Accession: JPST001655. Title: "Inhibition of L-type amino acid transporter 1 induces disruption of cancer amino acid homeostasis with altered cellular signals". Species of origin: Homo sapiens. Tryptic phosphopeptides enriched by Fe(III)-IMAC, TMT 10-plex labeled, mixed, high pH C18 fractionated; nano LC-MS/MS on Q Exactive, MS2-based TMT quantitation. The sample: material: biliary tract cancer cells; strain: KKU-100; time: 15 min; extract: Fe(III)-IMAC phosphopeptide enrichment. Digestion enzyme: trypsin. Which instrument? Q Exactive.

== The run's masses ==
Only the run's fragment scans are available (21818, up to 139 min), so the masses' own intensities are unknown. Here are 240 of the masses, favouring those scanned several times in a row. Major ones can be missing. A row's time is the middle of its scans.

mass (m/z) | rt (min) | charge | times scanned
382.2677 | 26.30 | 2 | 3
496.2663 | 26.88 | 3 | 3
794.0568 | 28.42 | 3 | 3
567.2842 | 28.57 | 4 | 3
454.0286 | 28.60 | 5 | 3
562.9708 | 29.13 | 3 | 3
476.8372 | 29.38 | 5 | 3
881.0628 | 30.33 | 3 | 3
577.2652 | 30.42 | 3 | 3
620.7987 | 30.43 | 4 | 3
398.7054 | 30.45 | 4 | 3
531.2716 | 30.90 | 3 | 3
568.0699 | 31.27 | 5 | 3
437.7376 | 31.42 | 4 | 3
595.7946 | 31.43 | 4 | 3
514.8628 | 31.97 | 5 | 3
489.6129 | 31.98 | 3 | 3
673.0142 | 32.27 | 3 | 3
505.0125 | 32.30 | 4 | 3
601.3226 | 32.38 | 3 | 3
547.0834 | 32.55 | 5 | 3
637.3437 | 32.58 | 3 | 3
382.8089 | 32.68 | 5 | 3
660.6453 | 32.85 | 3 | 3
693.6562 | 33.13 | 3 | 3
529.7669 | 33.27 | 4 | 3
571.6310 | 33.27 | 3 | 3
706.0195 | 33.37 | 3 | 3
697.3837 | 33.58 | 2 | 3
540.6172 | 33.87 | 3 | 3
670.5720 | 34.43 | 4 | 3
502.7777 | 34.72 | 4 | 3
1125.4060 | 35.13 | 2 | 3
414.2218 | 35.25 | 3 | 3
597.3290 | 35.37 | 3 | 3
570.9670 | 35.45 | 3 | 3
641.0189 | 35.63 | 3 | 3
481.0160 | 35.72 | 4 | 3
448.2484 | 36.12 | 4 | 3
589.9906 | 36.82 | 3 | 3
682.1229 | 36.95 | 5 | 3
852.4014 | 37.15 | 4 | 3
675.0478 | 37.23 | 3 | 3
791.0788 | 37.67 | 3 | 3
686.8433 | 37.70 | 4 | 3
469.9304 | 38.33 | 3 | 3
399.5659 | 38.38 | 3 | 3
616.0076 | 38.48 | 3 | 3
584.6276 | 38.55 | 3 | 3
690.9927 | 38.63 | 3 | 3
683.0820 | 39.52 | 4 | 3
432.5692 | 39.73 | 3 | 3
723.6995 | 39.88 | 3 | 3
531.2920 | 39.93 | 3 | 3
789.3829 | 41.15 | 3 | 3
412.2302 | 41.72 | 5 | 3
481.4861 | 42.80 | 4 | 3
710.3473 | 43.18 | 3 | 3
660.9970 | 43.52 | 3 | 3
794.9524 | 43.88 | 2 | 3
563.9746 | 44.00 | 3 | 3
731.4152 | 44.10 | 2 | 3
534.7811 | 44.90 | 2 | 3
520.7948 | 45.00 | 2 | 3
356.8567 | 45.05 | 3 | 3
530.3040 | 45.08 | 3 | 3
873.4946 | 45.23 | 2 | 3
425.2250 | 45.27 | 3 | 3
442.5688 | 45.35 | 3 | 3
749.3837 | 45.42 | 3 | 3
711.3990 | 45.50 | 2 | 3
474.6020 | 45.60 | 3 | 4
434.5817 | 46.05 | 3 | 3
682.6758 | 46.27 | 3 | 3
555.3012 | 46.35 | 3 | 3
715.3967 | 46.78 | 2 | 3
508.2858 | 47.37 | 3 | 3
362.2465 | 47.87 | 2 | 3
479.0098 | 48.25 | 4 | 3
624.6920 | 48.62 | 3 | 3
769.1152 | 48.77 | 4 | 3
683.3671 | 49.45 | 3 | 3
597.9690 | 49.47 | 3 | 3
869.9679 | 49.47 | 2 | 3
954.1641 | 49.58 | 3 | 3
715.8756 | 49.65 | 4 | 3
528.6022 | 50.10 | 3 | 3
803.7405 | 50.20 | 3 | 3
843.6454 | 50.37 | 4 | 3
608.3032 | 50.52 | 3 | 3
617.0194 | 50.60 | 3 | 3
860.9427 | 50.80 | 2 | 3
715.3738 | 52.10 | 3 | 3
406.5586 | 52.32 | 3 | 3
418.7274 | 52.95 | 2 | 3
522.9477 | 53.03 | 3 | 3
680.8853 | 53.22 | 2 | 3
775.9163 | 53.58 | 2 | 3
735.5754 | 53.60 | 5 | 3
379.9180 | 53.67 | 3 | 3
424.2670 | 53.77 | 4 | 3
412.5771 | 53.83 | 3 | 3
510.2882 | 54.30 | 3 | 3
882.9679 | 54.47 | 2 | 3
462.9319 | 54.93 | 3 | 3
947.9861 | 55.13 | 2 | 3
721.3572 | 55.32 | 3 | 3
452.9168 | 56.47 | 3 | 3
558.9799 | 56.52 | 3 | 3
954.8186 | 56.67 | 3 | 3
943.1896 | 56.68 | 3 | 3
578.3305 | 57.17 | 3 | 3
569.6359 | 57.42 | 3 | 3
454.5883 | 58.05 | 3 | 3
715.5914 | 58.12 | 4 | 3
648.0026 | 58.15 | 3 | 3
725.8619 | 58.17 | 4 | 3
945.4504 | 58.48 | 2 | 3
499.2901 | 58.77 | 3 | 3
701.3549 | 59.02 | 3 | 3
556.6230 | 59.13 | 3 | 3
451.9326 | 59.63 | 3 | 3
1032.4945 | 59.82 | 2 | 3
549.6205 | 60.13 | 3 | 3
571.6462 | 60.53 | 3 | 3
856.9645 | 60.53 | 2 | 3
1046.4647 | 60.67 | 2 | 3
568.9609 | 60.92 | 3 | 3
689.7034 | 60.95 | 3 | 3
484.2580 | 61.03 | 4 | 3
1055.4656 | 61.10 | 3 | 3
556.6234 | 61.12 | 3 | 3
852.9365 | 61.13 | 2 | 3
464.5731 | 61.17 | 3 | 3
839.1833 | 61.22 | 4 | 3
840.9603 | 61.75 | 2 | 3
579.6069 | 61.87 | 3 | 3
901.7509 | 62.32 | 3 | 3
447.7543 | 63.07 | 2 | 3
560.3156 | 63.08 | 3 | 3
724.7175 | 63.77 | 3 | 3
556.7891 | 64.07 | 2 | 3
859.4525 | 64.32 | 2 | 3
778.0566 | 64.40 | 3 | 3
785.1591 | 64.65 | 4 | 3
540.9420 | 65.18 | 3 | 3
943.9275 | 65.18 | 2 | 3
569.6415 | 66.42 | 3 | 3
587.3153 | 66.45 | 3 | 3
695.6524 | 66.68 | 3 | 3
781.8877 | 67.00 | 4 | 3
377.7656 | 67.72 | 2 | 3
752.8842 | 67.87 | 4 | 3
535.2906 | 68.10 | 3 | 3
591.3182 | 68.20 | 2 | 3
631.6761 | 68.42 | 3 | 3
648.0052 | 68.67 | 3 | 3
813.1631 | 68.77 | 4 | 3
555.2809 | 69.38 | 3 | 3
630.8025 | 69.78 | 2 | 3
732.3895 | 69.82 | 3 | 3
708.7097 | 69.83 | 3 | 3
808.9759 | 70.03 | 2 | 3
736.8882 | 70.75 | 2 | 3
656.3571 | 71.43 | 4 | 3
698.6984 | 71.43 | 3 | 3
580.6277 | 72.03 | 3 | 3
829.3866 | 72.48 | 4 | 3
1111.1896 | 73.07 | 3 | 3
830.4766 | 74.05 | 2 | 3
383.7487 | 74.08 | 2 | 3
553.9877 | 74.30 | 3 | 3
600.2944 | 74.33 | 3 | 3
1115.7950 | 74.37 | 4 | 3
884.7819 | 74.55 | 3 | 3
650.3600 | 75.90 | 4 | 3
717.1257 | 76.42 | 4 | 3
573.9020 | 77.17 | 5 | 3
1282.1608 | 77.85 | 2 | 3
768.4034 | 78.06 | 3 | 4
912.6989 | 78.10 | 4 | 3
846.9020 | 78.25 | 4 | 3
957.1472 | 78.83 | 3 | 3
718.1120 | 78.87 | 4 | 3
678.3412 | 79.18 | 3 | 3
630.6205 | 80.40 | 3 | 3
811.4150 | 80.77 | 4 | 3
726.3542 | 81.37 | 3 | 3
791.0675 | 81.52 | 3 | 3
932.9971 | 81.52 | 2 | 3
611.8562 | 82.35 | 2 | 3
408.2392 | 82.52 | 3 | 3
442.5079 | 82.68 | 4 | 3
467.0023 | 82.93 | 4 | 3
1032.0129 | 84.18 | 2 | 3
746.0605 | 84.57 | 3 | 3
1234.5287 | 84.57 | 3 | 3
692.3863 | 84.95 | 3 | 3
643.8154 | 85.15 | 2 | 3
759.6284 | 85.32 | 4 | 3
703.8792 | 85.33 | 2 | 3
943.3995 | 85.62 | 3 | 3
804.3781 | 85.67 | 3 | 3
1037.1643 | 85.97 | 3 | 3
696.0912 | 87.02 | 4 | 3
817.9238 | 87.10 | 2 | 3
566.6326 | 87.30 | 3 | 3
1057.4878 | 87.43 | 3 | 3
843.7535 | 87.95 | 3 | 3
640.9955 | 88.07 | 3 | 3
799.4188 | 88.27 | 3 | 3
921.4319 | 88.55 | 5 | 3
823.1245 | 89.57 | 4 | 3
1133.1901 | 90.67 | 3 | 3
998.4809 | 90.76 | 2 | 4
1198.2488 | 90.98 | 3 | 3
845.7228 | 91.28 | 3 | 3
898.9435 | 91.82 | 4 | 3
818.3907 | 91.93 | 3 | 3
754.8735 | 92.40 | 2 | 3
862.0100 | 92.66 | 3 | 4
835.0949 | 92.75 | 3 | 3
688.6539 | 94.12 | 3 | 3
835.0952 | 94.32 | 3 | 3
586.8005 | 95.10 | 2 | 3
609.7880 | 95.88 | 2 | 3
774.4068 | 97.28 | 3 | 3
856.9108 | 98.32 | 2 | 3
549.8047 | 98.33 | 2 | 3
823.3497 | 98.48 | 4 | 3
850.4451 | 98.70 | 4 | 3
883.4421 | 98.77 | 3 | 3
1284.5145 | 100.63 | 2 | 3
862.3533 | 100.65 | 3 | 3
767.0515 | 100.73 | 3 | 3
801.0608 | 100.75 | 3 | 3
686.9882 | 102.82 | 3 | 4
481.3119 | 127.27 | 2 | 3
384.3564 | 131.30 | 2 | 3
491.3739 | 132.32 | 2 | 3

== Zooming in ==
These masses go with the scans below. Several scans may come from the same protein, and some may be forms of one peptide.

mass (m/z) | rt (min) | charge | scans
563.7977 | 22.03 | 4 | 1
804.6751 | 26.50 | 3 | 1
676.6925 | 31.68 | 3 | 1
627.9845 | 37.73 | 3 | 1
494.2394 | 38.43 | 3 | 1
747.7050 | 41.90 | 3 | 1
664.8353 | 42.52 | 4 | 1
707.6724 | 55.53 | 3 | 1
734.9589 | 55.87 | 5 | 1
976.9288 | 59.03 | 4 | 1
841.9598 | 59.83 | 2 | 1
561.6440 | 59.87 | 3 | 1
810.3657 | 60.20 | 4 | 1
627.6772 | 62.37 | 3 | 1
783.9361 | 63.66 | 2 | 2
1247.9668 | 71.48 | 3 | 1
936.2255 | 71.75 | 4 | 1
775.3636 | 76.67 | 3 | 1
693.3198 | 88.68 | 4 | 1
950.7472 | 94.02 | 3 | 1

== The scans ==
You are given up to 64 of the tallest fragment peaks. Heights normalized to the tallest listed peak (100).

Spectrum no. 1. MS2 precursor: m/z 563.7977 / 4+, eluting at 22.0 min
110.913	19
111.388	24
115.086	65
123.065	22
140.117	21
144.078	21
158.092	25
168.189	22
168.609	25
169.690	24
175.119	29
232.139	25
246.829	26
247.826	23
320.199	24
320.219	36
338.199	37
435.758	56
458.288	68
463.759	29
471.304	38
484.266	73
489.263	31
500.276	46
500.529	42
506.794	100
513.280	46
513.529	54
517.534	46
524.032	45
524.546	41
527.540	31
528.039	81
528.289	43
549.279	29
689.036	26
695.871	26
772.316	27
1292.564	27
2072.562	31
Proposed sequence: none found

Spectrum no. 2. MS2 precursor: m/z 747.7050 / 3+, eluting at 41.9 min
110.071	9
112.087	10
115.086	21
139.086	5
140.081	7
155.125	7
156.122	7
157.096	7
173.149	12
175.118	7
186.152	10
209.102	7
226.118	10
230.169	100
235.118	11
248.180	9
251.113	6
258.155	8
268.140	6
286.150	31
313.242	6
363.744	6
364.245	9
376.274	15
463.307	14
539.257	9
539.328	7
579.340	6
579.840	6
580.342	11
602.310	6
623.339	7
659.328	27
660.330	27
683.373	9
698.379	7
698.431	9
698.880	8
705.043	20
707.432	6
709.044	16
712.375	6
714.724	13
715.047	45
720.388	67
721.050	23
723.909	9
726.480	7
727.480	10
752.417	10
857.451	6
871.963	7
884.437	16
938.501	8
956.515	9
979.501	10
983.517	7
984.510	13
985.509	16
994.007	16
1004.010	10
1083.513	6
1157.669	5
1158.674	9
Proposed sequence: [Acetyl]-SRPS[Phospho]STGPSANK[TMT6plex]PC[Carbamidomethyl]SK[TMT6plex], probability 0.35 or [Acetyl]-SRPSS[Phospho]TGPSANK[TMT6plex]PC[Carbamidomethyl]SK[TMT6plex], probability 0.30 or [Acetyl]-SRPSST[Phospho]GPSANK[TMT6plex]PC[Carbamidomethyl]SK[TMT6plex], probability 0.15 or [Acetyl]-S[Phospho]RPSSTGPSANK[TMT6plex]PC[Carbamidomethyl]SK[TMT6plex], probability 0.15
The fragments leave the site open.
Fragment matches (first sequence): 112.09: Imm-R-NH3; 230.17: cleaved tag; 258.16: a2; 268.14: b2-H2O; 286.15: b2; 376.27: y1; 463.31: y2; 539.26: b5-H3PO4; 539.33: y5++; 623.34: y3; 712.38: b12-H3PO4++; 715.05: prec-H3PO4+++; 720.39: y4; 723.91: y9++; 752.42: y10++; 884.44: b15-H3PO4++

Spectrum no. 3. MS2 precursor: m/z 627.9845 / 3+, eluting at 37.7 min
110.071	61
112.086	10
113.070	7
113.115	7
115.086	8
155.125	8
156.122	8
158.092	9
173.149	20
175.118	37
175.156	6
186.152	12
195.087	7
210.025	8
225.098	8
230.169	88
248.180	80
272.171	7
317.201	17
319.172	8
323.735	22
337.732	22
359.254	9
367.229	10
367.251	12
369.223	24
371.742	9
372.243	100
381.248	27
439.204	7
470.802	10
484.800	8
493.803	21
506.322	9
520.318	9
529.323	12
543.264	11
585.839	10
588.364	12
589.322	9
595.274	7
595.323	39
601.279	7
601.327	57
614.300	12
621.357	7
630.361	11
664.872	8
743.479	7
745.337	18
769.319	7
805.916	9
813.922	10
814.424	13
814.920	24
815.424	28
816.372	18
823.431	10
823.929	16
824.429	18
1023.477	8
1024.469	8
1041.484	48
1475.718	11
Proposed sequence: [TMT6plex]-SK[TMT6plex]S[Phospho]PQAMASHGSR, probability 0.99
Fragment matches: 110.07: Imm-H; 112.09: Imm-R-NH3; 158.09: y1-NH3; 175.12: y1; 195.09: HG internal; 225.10: SH internal; 230.17: cleaved tag; 317.20: b1; 319.17: y3; 337.73: b2++; 372.24: b3-H3PO4++; 439.20: y4-NH3; 484.80: b5-H3PO4++; 520.32: b6-H3PO4++; 543.26: y5; 585.84: b7-H3PO4++; 595.32: prec-H3PO4+++; 614.30: y6; 621.36: b8-H3PO4++; 664.87: b9-H3PO4++; 743.48: b3-H3PO4; 745.34: y7; 816.37: y8; 824.43: b3-NH3; 1023.48: y10-H2O; 1024.47: y10-NH3; 1041.48: y10

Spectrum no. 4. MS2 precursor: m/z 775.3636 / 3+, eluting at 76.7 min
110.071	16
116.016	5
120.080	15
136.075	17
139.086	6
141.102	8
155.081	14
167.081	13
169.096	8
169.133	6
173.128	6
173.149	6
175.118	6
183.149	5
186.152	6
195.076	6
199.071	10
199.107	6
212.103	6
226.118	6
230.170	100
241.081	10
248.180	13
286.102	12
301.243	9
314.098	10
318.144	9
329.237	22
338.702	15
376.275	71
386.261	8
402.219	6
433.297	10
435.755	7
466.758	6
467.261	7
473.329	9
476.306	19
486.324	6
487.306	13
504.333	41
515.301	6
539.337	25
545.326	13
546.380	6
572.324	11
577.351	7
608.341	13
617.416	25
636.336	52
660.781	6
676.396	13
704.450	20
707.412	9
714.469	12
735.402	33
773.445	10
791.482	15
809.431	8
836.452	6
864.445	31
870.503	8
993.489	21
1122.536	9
Proposed sequence: [TMT6plex]-VFC[Carbamidomethyl]VEEEDS[Phospho]ESSLQK[TMT6plex], probability 0.95
Fragment matches: 120.08: Imm-F; 230.17: cleaved tag; 301.24: a1; 329.24: b1; 376.28: y1; 476.31: b2; 486.32: y2-H2O; 487.31: y2-NH3; 504.33: y2; 608.34: a3; 617.42: y3; 636.34: b3; 704.45: y4; 707.41: a4; 735.40: b4; 791.48: y5; 836.45: a5; 864.45: b5; 993.49: b6; 1122.54: b7

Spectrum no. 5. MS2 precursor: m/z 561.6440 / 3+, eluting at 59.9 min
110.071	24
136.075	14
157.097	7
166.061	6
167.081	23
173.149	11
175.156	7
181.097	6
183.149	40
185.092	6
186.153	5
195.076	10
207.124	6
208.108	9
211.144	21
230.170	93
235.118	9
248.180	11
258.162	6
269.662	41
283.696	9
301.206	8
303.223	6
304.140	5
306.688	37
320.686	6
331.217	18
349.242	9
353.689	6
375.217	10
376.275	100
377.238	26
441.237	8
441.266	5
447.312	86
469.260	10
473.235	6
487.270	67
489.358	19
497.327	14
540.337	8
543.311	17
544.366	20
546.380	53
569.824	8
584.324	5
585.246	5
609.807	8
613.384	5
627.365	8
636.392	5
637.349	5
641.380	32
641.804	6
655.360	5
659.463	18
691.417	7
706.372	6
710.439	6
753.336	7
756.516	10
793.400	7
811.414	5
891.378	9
Proposed sequence: [TMT6plex]-TSS[Phospho]PASSPLVAK[TMT6plex], probability 0.70 or [TMT6plex]-TS[Phospho]SPASSPLVAK[TMT6plex], probability 0.30
The fragments leave the site open.
Fragment matches (first sequence): 230.17: cleaved tag; 303.22: a1; 331.22: b1; 376.28: y1; 447.31: y2; 487.27: b3-H3PO4; 546.38: y3; 584.32: b4-H3PO4; 585.25: b3; 655.36: b5-H3PO4; 659.46: y4; 753.34: b5; 756.52: y5

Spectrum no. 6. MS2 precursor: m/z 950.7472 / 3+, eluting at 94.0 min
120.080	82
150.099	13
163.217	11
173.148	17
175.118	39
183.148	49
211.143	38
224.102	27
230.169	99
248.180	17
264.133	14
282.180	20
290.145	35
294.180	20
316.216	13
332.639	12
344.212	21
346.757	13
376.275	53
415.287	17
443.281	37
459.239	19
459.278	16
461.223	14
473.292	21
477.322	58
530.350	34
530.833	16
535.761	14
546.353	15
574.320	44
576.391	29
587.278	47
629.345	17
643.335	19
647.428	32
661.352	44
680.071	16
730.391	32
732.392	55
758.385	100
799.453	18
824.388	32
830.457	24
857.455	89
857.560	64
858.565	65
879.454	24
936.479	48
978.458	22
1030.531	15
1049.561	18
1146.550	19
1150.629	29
Proposed sequence: [TMT6plex]-NVMSAFGLTDDQVS[Phospho]GPPS[Phospho]APAEDR, probability 0.90 or [TMT6plex]-NVMSAFGLT[Phospho]DDQVSGPPS[Phospho]APAEDR, probability 0.05
The fragments leave the site open.
Fragment matches (first sequence): 120.08: Imm-F; 175.12: y1; 230.17: cleaved tag; 290.15: y2; 316.22: a1; 344.21: b1; 415.29: a2; 443.28: b2; 461.22: y9-H3PO4++; 574.32: b3; 587.28: y5; 643.34: b4-H2O; 661.35: b4; 732.39: b5; 824.39: y8-H3PO4; 879.45: b6; 936.48: b7; 978.46: y10-H3PO4; 1049.56: b8

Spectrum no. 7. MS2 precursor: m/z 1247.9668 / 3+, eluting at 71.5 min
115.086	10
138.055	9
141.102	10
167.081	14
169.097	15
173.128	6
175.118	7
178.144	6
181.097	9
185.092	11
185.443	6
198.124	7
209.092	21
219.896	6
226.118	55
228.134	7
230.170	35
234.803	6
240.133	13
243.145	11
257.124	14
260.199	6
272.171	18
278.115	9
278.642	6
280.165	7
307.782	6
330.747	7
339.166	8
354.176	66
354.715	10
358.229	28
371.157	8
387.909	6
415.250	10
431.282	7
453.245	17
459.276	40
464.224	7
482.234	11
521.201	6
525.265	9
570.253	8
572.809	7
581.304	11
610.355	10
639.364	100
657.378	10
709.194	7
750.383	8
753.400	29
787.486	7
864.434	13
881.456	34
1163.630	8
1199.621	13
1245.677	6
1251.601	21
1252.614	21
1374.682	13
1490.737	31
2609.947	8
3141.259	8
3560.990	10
Proposed sequence: [TMT6plex]-QTPTPPT[Phospho]TQLPQQVQPSLPAAPSADQPQQQPR, probability 0.35 or [TMT6plex]-QTPTPPTT[Phospho]QLPQQVQPSLPAAPSADQPQQQPR, probability 0.30 or [TMT6plex]-QTPT[Phospho]PPTTQLPQQVQPSLPAAPSADQPQQQPR, probability 0.25
The fragments leave the site open.
Fragment matches (first sequence): 175.12: y1; 230.17: cleaved tag; 240.13: PAA internal; 272.17: y2; 354.18: PQQ internal; 358.23: b1; 371.16: PSAD internal; 431.28: a2; 453.25: PQQV internal; 459.28: b2; 482.23: QPQQ internal; 525.27: y9-H2O++; 581.30: PQQVQ internal; 639.36: b4-H2O; 657.38: b4; 753.40: y6; 864.43: y7-NH3; 881.46: y7; 1163.63: b9-H3PO4; 1251.60: y11; 1252.61: y11 isotope; 1374.68: b10; 1490.74: y14

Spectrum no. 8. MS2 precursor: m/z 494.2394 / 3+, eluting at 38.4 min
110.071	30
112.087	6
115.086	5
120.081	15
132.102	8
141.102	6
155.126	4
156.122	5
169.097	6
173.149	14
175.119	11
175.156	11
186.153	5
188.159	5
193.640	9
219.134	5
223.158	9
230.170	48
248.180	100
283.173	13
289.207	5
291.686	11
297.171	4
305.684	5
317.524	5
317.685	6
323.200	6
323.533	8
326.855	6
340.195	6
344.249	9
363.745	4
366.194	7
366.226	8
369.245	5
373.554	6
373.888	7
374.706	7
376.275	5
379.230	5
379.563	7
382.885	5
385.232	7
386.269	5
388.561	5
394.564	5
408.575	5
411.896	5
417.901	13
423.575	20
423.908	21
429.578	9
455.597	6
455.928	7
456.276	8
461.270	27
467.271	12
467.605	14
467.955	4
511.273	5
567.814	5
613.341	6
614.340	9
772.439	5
Proposed sequence: unidentified

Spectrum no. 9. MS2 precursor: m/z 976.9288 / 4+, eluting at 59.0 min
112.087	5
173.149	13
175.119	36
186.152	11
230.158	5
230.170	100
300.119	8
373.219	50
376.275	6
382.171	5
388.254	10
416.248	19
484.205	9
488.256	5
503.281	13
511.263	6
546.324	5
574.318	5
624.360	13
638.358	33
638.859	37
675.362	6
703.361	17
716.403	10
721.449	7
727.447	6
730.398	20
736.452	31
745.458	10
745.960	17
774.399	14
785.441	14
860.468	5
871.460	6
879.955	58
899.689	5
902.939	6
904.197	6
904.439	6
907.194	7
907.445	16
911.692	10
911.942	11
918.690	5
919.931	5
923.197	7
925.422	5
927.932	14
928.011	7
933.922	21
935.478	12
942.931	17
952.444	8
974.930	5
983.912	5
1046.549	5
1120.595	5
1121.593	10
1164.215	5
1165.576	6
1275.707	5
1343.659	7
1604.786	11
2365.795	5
Proposed sequence: [TMT6plex]-WSAEASGK[TMT6plex]PSPSDPGSGTATM[Oxidation]MNSSS[Phospho]RGSS[Phospho]PTR via the M+2 peak, probability 0.15 or [TMT6plex]-WSAEASGK[TMT6plex]PSPSDPGSGTATM[Oxidation]MNSS[Phospho]SRGSS[Phospho]PTR via the M+2 peak, probability 0.15 or [TMT6plex]-WSAEASGK[TMT6plex]PSPSDPGSGTATM[Oxidation]MNSSSRGS[Phospho]S[Phospho]PTR via the M+2 peak, probability 0.15 or [TMT6plex]-WSAEASGK[TMT6plex]PSPSDPGSGTATM[Oxidation]MNS[Phospho]SSRGSS[Phospho]PTR via the M+2 peak, probability 0.10
The fragments leave the site open.
Fragment matches (first sequence): 112.09: Imm-R-NH3; 175.12: y1; 230.17: cleaved tag; 300.12: PSD internal; 373.22: y3; 388.25: a1; 416.25: b1; 484.21: PSPSD internal; 503.28: b2; 546.32: a3; 574.32: b3; 638.36: b8++; 638.86: b8++ isotope; 675.36: a4; 703.36: b4; 730.40: b10++; 774.40: b5; 879.96: b13++; 1165.58: b20++; 1275.71: b8

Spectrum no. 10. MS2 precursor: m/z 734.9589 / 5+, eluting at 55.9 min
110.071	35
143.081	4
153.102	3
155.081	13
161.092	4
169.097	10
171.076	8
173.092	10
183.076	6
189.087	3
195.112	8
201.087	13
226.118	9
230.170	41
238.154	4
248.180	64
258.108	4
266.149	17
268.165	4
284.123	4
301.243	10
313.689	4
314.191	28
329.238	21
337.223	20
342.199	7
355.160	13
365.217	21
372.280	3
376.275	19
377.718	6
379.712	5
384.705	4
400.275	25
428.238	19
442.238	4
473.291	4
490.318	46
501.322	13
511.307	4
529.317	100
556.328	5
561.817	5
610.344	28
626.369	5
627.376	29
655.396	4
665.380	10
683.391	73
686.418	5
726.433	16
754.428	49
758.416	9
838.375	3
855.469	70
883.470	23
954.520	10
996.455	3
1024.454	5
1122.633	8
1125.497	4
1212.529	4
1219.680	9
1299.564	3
Proposed sequence: [TMT6plex]-ARVAEPGAEATSSTGEES[Phospho]GSEHPPAVPMHNK[TMT6plex] via the M+2 peak, probability 0.15 or [TMT6plex]-ARVAEPGAEATSSTGEESGS[Phospho]EHPPAVPMHNK[TMT6plex] via the M+2 peak, probability 0.15 or [TMT6plex]-ARVAEPGAEATSS[Phospho]TGEESGSEHPPAVPMHNK[TMT6plex] via the M+2 peak, probability 0.10 or [TMT6plex]-ARVAEPGAEATS[Phospho]STGEESGSEHPPAVPMHNK[TMT6plex] via the M+2 peak, probability 0.10
The fragments leave the site open.
Fragment matches (first sequence): 110.07: Imm-H; 226.12: PGA internal; 230.17: cleaved tag; 258.11: GAE internal; 266.15: PPA internal; 268.17: PAV internal; 284.12: EPG internal; 314.19: y3++; 355.16: AEPG internal; 365.22: PPAV internal; 376.28: y1; 379.71: y4++; 428.24: y5++; 473.29: y2-NH3; 490.32: y2; 561.82: y8++; 610.34: y9++; 627.38: y3; 758.42: y4; 855.47: y5; 1122.63: y8; 1219.68: y9

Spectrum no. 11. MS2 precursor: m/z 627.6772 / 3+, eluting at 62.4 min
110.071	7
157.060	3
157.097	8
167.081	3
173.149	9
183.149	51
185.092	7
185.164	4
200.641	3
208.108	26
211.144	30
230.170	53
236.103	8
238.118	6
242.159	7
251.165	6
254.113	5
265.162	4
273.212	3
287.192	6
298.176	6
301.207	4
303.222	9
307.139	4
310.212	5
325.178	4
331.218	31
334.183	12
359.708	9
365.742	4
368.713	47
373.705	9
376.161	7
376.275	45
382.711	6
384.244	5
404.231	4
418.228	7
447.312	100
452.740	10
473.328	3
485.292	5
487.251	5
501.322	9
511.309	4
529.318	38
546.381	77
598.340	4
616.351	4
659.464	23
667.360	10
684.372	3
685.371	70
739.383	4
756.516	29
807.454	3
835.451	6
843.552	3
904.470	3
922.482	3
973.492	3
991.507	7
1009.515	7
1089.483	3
Proposed sequence: [TMT6plex]-TPTSS[Phospho]PASSPLVAK[TMT6plex], probability 0.95
Fragment matches: 157.10: SP-CO internal; 167.08: SP-H2O internal; 183.15: PL-CO internal; 185.09: SP internal; 211.14: PL internal; 230.17: cleaved tag; 298.18: SPL internal; 303.22: a1; 310.21: PLV internal; 331.22: b1; 376.28: y1; 447.31: y2; 511.31: b3-H2O; 529.32: b3; 546.38: y3; 598.34: b4-H2O; 616.35: b4; 659.46: y4; 685.37: b5-H3PO4; 756.52: y5; 843.55: y6

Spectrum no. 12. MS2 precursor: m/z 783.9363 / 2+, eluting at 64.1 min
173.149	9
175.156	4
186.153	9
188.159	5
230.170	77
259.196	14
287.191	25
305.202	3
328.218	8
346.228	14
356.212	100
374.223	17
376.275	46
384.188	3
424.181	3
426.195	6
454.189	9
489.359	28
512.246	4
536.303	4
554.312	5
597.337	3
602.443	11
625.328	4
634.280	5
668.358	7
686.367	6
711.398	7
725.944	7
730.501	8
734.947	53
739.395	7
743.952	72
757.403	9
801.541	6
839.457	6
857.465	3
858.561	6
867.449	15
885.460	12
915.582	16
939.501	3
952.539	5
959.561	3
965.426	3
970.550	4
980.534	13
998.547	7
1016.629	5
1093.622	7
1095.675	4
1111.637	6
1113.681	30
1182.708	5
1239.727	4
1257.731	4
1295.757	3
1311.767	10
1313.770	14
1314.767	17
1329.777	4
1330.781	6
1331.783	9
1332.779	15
Proposed sequence: [TMT6plex]-GS[Phospho]PTGGAQLLK[TMT6plex], probability 0.99
Fragment matches: 230.17: cleaved tag; 259.20: a1; 287.19: b1; 356.21: b2-H3PO4; 376.28: y1; 384.19: PTGGA internal; 426.20: a2; 454.19: b2; 489.36: y2; 512.25: PTGGAQ internal; 554.31: b4-H3PO4; 602.44: y3; 634.28: b4-H2O; 668.36: b6-H3PO4; 730.50: y4; 734.95: prec-H3PO4++; 739.40: b7-H3PO4; 801.54: y5; 858.56: y6; 867.45: b8-H3PO4; 915.58: y7; 965.43: b8; 980.53: b9-H3PO4; 1016.63: y8; 1093.62: b10-H3PO4; 1095.68: y9-H2O; 1113.68: y9; 1182.71: y10-H3PO4

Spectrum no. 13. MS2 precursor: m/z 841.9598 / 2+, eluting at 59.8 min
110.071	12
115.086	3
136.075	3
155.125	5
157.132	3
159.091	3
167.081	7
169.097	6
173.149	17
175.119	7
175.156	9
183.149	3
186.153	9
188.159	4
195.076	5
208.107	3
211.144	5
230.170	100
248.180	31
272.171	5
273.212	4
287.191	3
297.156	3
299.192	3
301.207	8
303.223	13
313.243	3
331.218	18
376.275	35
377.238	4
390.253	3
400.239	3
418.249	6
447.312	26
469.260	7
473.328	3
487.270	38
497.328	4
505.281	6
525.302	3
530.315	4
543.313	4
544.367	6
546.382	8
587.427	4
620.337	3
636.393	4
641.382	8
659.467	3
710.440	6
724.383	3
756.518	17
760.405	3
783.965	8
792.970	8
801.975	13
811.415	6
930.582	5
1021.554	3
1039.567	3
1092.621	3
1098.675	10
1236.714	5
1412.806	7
Relative to scan 11, this peptide measures about 198.10 Da lighter. Recurring here: scan 11's b1, y1, y2, y3, y4 and y5. Moved by the same mass: scan 11's b4 to 418.25 (b2 here).
Proposed sequence: [TMT6plex]-TSS[Phospho]PASSPLVAK[TMT6plex], probability 0.70 or [TMT6plex]-TSSPASS[Phospho]PLVAK[TMT6plex], probability 0.25
The fragments leave the site open.
Fragment matches (first sequence): 230.17: cleaved tag; 303.22: a1; 331.22: b1; 376.28: y1; 390.25: a2; 400.24: b2-H2O; 418.25: b2; 447.31: y2; 487.27: b3-H3PO4; 546.38: y3; 659.47: y4; 756.52: y5; 792.97: prec-H3PO4++; 930.58: y7; 1039.57: b9-H3PO4; 1098.68: y9

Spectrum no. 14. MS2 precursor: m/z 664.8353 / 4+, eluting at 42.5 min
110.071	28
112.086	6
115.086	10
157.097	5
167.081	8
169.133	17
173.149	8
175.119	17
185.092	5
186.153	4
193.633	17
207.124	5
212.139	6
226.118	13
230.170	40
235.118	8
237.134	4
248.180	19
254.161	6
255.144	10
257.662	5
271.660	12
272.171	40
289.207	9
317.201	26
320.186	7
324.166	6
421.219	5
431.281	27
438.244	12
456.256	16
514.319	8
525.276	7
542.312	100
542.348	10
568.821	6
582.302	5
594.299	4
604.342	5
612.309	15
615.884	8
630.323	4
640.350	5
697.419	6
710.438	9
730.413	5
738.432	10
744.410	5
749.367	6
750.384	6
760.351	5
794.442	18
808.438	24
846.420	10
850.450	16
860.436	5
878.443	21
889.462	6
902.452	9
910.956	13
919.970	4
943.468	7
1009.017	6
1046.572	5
Proposed sequence: [TMT6plex]-SPQPVPSPRPQSQPPHSS[Phospho]PSPR, probability 0.70 or [TMT6plex]-SPQPVPSPRPQSQPPHSSPS[Phospho]PR, probability 0.25
The fragments leave the site open.
Fragment matches (first sequence): 110.07: Imm-H; 112.09: Imm-R-NH3; 157.10: PS-CO internal; 167.08: PS-H2O internal; 175.12: y1; 185.09: PS internal; 207.12: PH-CO internal; 226.12: PQ internal; 230.17: cleaved tag; 235.12: PH internal; 254.16: y2-H2O; 255.14: y2-NH3; 272.17: y2; 289.21: a1; 317.20: b1; 438.24: y4-H2O; 456.26: y4; 514.32: a3; 525.28: y5-H3PO4; 542.31: b3; 612.31: y6-H3PO4; 710.44: a5; 738.43: b5; 744.41: b12++; 749.37: y7-H3PO4; 808.44: b13++; 846.42: y8-H3PO4; 910.96: y17-H3PO4++; 943.47: y9-H3PO4; 1009.02: b17-NH3++

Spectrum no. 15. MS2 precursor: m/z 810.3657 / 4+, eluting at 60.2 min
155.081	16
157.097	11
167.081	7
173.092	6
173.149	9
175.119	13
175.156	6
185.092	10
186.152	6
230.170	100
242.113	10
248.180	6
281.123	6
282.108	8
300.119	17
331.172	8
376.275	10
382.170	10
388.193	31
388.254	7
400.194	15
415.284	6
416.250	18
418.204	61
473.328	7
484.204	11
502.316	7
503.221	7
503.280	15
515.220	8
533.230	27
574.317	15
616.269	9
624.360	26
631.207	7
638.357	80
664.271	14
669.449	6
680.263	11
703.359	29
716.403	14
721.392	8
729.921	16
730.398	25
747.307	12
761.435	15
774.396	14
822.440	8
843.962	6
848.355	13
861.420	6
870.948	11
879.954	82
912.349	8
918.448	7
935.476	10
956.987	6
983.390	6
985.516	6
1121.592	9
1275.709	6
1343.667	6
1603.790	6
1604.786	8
Proposed sequence: [TMT6plex]-WSAEASGK[TMT6plex]PSPSDPGS[Phospho]GTATMM[Oxidation]NSSSR via the M+1 peak, probability 0.35 or [TMT6plex]-WSAEASGK[TMT6plex]PSPSDPGS[Phospho]GTATM[Oxidation]MNSSSR via the M+1 peak, probability 0.20 or [TMT6plex]-WSAEASGK[TMT6plex]PSPSDPGSGTATM[Oxidation]MNSSS[Phospho]R via the M+1 peak, probability 0.15 or [TMT6plex]-WSAEASGK[TMT6plex]PSPSDPGSGTATM[Oxidation]MNSS[Phospho]SR via the M+1 peak, probability 0.10
The fragments leave the site open.
Fragment matches (first sequence): 155.08: PG internal; 157.10: PS-CO internal; 167.08: PS-H2O internal; 173.09: TA internal; 175.12: y1; 185.09: PS internal; 230.17: cleaved tag; 282.11: PSD-H2O internal; 300.12: PSD internal; 331.17: y3-H2O; 388.25: a1; 415.28: GK[TMT6plex] internal; 416.25: b1; 418.20: y4-H2O; 484.20: PSPSD internal; 502.32: SGK[TMT6plex] internal; 503.28: b2; 533.23: y5-NH3; 574.32: b3; 638.36: b8++; 680.26: y6-NH3; 703.36: b4; 721.39: b10-H2O++; 730.40: b10++; 774.40: b5; 822.44: b12++; 861.42: b6; 870.95: b13-H2O++; 879.95: b13++; 912.35: y8-NH3; 918.45: b7; 956.99: b15++; 983.39: y9-NH3; 1275.71: b8

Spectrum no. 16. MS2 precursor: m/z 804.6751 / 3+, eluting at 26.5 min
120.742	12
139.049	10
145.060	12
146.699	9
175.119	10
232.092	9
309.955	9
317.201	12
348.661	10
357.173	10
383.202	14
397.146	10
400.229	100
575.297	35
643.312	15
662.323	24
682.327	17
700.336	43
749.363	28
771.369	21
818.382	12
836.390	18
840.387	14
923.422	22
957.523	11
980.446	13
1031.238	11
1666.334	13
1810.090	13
Proposed sequence: [TMT6plex]-SSGNSSSSGSGSGSTSAGSSS[Phospho]PGAR, probability 0.75 or [TMT6plex]-SSGNSSSSGSGSGSTSAGS[Phospho]SSPGAR, probability 0.10 or [TMT6plex]-SSGNSSSSGSGSGSTSAGSS[Phospho]SPGAR, probability 0.10
The fragments leave the site open.
Fragment matches (first sequence): 145.06: SG internal; 175.12: y1; 232.09: SSG internal; 317.20: b1; 383.20: y4-NH3; 400.23: y4; 575.30: b4; 643.31: y7-H3PO4; 662.32: b5; 700.34: y8-H3PO4; 749.36: b6; 771.37: y9-H3PO4; 818.38: b7-H2O; 836.39: b7; 923.42: b8; 980.45: b9

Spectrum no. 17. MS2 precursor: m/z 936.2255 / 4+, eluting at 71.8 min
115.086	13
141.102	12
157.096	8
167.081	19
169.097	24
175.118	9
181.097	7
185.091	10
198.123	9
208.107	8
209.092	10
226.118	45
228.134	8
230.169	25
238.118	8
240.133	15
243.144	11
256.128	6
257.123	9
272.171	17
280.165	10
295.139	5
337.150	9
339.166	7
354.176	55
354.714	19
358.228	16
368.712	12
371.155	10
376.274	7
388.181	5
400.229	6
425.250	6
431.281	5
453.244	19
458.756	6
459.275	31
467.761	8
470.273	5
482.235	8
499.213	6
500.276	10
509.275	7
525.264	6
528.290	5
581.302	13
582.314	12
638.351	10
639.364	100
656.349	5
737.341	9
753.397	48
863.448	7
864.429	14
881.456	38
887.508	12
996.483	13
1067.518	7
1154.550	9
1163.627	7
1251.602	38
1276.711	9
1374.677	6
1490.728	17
Proposed sequence: [TMT6plex]-QTPT[Phospho]PPTTQLPQQVQPSLPAAPSADQPQQQPR, probability 0.95
Fragment matches: 141.10: PA-CO internal; 157.10: PS-CO internal; 167.08: PS-H2O internal; 169.10: PA internal; 175.12: y1; 185.09: PS internal; 198.12: PQ-CO internal; 226.12: PQ internal; 228.13: QV internal; 230.17: cleaved tag; 238.12: APS-H2O internal; 240.13: PAA internal; 256.13: APS internal; 257.12: QQ internal; 272.17: y2; 354.18: PQQ internal; 358.23: b1; 371.16: PSAD internal; 400.23: y3; 431.28: a2; 453.24: PQQV internal; 459.28: b2; 482.24: QPQQ internal; 499.21: PSADQ internal; 525.26: PPTTQ internal; 528.29: y4; 581.30: PQQVQ internal; 638.35: PPTTQL internal; 639.36: b4-H3PO4; 656.35: y5; 737.34: b4; 753.40: y6; 864.43: y7-NH3; 881.46: y7; 996.48: y8; 1067.52: y9; 1154.55: y10; 1163.63: b9-H3PO4; 1251.60: y11; 1276.71: b10-H3PO4; 1374.68: b10; 1490.73: y14

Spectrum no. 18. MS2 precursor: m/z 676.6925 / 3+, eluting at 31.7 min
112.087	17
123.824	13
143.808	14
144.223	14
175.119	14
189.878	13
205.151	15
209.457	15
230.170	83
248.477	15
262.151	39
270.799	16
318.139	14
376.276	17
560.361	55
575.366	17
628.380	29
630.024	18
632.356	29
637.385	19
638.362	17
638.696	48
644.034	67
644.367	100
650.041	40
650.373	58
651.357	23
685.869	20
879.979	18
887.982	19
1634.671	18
Proposed sequence: unassigned

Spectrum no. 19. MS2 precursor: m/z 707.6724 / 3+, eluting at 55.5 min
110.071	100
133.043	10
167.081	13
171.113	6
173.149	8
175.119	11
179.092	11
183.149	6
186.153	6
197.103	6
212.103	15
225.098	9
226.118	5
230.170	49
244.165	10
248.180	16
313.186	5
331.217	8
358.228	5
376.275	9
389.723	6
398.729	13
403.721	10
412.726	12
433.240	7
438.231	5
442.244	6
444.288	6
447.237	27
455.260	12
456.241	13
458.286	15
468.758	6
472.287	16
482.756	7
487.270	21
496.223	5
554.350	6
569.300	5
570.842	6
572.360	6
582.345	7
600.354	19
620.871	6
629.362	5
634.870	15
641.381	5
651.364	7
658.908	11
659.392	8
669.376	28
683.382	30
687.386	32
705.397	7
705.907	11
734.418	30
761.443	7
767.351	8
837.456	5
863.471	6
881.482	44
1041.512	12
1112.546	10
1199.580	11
Proposed sequence: [TMT6plex]-TS[Phospho]SLSHSAC[Carbamidomethyl]PTPNPLSR, probability 0.45 or [TMT6plex]-TSS[Phospho]LSHSAC[Carbamidomethyl]PTPNPLSR, probability 0.45
The fragments leave the site open.
Fragment matches (first sequence): 110.07: Imm-H; 133.04: Imm-C(cam); 175.12: y1; 197.10: SH-CO internal; 212.10: PN internal; 225.10: SH internal; 230.17: cleaved tag; 331.22: b1; 412.73: b6-H3PO4++; 455.26: y4-NH3; 456.24: b7-H3PO4++; 472.29: y4; 487.27: b3-H3PO4; 496.22: b7-H2O++; 569.30: y5-NH3; 600.35: b4-H3PO4; 683.38: y6; 687.39: b5-H3PO4; 767.35: b5-H2O; 863.47: y8-H2O; 881.48: y8; 1041.51: y9; 1112.55: y10; 1199.58: y11

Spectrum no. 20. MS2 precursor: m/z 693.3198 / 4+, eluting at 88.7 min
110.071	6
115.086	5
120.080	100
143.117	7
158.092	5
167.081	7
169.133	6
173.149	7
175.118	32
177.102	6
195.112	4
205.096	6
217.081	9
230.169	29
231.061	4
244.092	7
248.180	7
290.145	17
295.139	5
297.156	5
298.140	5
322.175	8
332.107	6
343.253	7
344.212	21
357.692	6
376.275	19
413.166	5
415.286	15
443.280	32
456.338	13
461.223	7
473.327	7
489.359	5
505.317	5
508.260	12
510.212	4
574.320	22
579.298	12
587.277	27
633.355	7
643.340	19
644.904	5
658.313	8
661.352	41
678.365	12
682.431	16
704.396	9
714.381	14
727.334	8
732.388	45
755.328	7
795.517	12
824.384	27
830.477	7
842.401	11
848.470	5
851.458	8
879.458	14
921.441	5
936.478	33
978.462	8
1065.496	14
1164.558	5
Compared with scan 6, this peptide measures about 79.97 Da lighter. Recurring here: that scan's b3, b4, b5, b6, b7, y1, y2 and y5.
Proposed sequence: [TMT6plex]-NVMSAFGLTDDQVSGPPS[Phospho]APAEDR, probability 0.99
Fragment matches: 120.08: Imm-F; 158.09: y1-NH3; 175.12: y1; 177.10: FG-CO internal; 195.11: PP internal; 205.10: FG internal; 217.08: TD internal; 230.17: cleaved tag; 231.06: DD internal; 244.09: DQ internal; 290.15: y2; 298.14: PAE internal; 332.11: TDD internal; 344.21: b1; 413.17: PAED internal; 415.29: a2; 443.28: b2; 461.22: y9-H3PO4++; 510.21: y9++; 574.32: b3; 587.28: y5; 633.36: a4; 643.34: b4-H2O; 658.31: y6; 661.35: b4; 704.40: a5; 714.38: b5-H2O; 727.33: y7-H3PO4; 732.39: b5; 824.38: y8-H3PO4; 851.46: a6; 879.46: b6; 921.44: y9-H3PO4; 936.48: b7; 978.46: y10-H3PO4; 1065.50: y11-H3PO4; 1164.56: y12-H3PO4

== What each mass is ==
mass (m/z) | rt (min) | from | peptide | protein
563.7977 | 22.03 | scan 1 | no label | -
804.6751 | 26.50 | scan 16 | [TMT6plex]-SSGNSSSSGSGSGSTSAGSSS[Phospho]PGAR (site uncertain) | ASPH
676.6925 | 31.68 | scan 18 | no label | -
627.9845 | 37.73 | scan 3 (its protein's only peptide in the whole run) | [TMT6plex]-SK[TMT6plex]S[Phospho]PQAMASHGSR | FAT4 (rests on one peptide)
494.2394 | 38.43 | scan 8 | no label | -
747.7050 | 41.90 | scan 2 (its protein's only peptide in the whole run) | [Acetyl]-SRPS[Phospho]STGPSANK[TMT6plex]PC[Carbamidomethyl]SK[TMT6plex] (site uncertain) | SIAH2 (rests on one peptide)
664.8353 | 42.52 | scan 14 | [TMT6plex]-SPQPVPSPRPQSQPPHSS[Phospho]PSPR (site uncertain) | EP300
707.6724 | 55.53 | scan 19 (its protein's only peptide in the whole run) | [TMT6plex]-TS[Phospho]SLSHSAC[Carbamidomethyl]PTPNPLSR (site uncertain) | FAT4 (rests on one peptide)
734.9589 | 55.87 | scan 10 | [TMT6plex]-ARVAEPGAEATSSTGEES[Phospho]GSEHPPAVPMHNK[TMT6plex] via the M+2 peak (only a guess) | RRP1B, if the peptide is right
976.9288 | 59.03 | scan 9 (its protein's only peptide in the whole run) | [TMT6plex]-WSAEASGK[TMT6plex]PSPSDPGSGTATM[Oxidation]MNSSS[Phospho]RGSS[Phospho]PTR via the M+2 peak (only a guess) | MIA3, if the peptide is right (rests on one peptide)
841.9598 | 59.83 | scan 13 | [TMT6plex]-TSS[Phospho]PASSPLVAK[TMT6plex] (site uncertain) | RRP1B
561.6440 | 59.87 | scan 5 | [TMT6plex]-TSS[Phospho]PASSPLVAK[TMT6plex] (site uncertain) | RRP1B
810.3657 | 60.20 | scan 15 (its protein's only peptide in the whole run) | [TMT6plex]-WSAEASGK[TMT6plex]PSPSDPGS[Phospho]GTATMM[Oxidation]NSSSR via the M+1 peak (only a guess) | MIA3, if the peptide is right (rests on one peptide)
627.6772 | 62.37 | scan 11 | [TMT6plex]-TPTSS[Phospho]PASSPLVAK[TMT6plex] | RRP1B
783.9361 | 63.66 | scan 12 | [TMT6plex]-GS[Phospho]PTGGAQLLK[TMT6plex] | RRP1B
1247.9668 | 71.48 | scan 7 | [TMT6plex]-QTPTPPT[Phospho]TQLPQQVQPSLPAAPSADQPQQQPR (site uncertain) | EP300
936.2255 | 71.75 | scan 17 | [TMT6plex]-QTPT[Phospho]PPTTQLPQQVQPSLPAAPSADQPQQQPR | EP300
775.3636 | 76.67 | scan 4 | [TMT6plex]-VFC[Carbamidomethyl]VEEEDS[Phospho]ESSLQK[TMT6plex] | RRP1B
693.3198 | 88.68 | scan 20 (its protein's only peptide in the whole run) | [TMT6plex]-NVMSAFGLTDDQVSGPPS[Phospho]APAEDR | TFG (rests on one peptide)
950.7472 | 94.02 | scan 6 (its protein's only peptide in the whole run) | [TMT6plex]-NVMSAFGLTDDQVS[Phospho]GPPS[Phospho]APAEDR (site uncertain) | TFG (rests on one peptide)

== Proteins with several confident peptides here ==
- Scans 3 and 19: 2 peptides of Protocadherin Fat 4 (FAT4, Q6V0I7). These scans cover residues 4684-4700 and 4753-4765 of its 4981 residues.
- Scans 4, 5, 11, 12 and 13: 4 peptides of Ribosomal RNA processing protein 1 homolog B (RRP1B, Q14684). These scans cover residues 384-398, 512-522 and 728-741 of its 758 residues. Scan 10 may belong here too.
- Scans 7, 14 and 17: 2 peptides of Histone acetyltransferase p300 (EP300, Q09472). These scans cover residues 884-915 and 2309-2330 of its 2414 residues.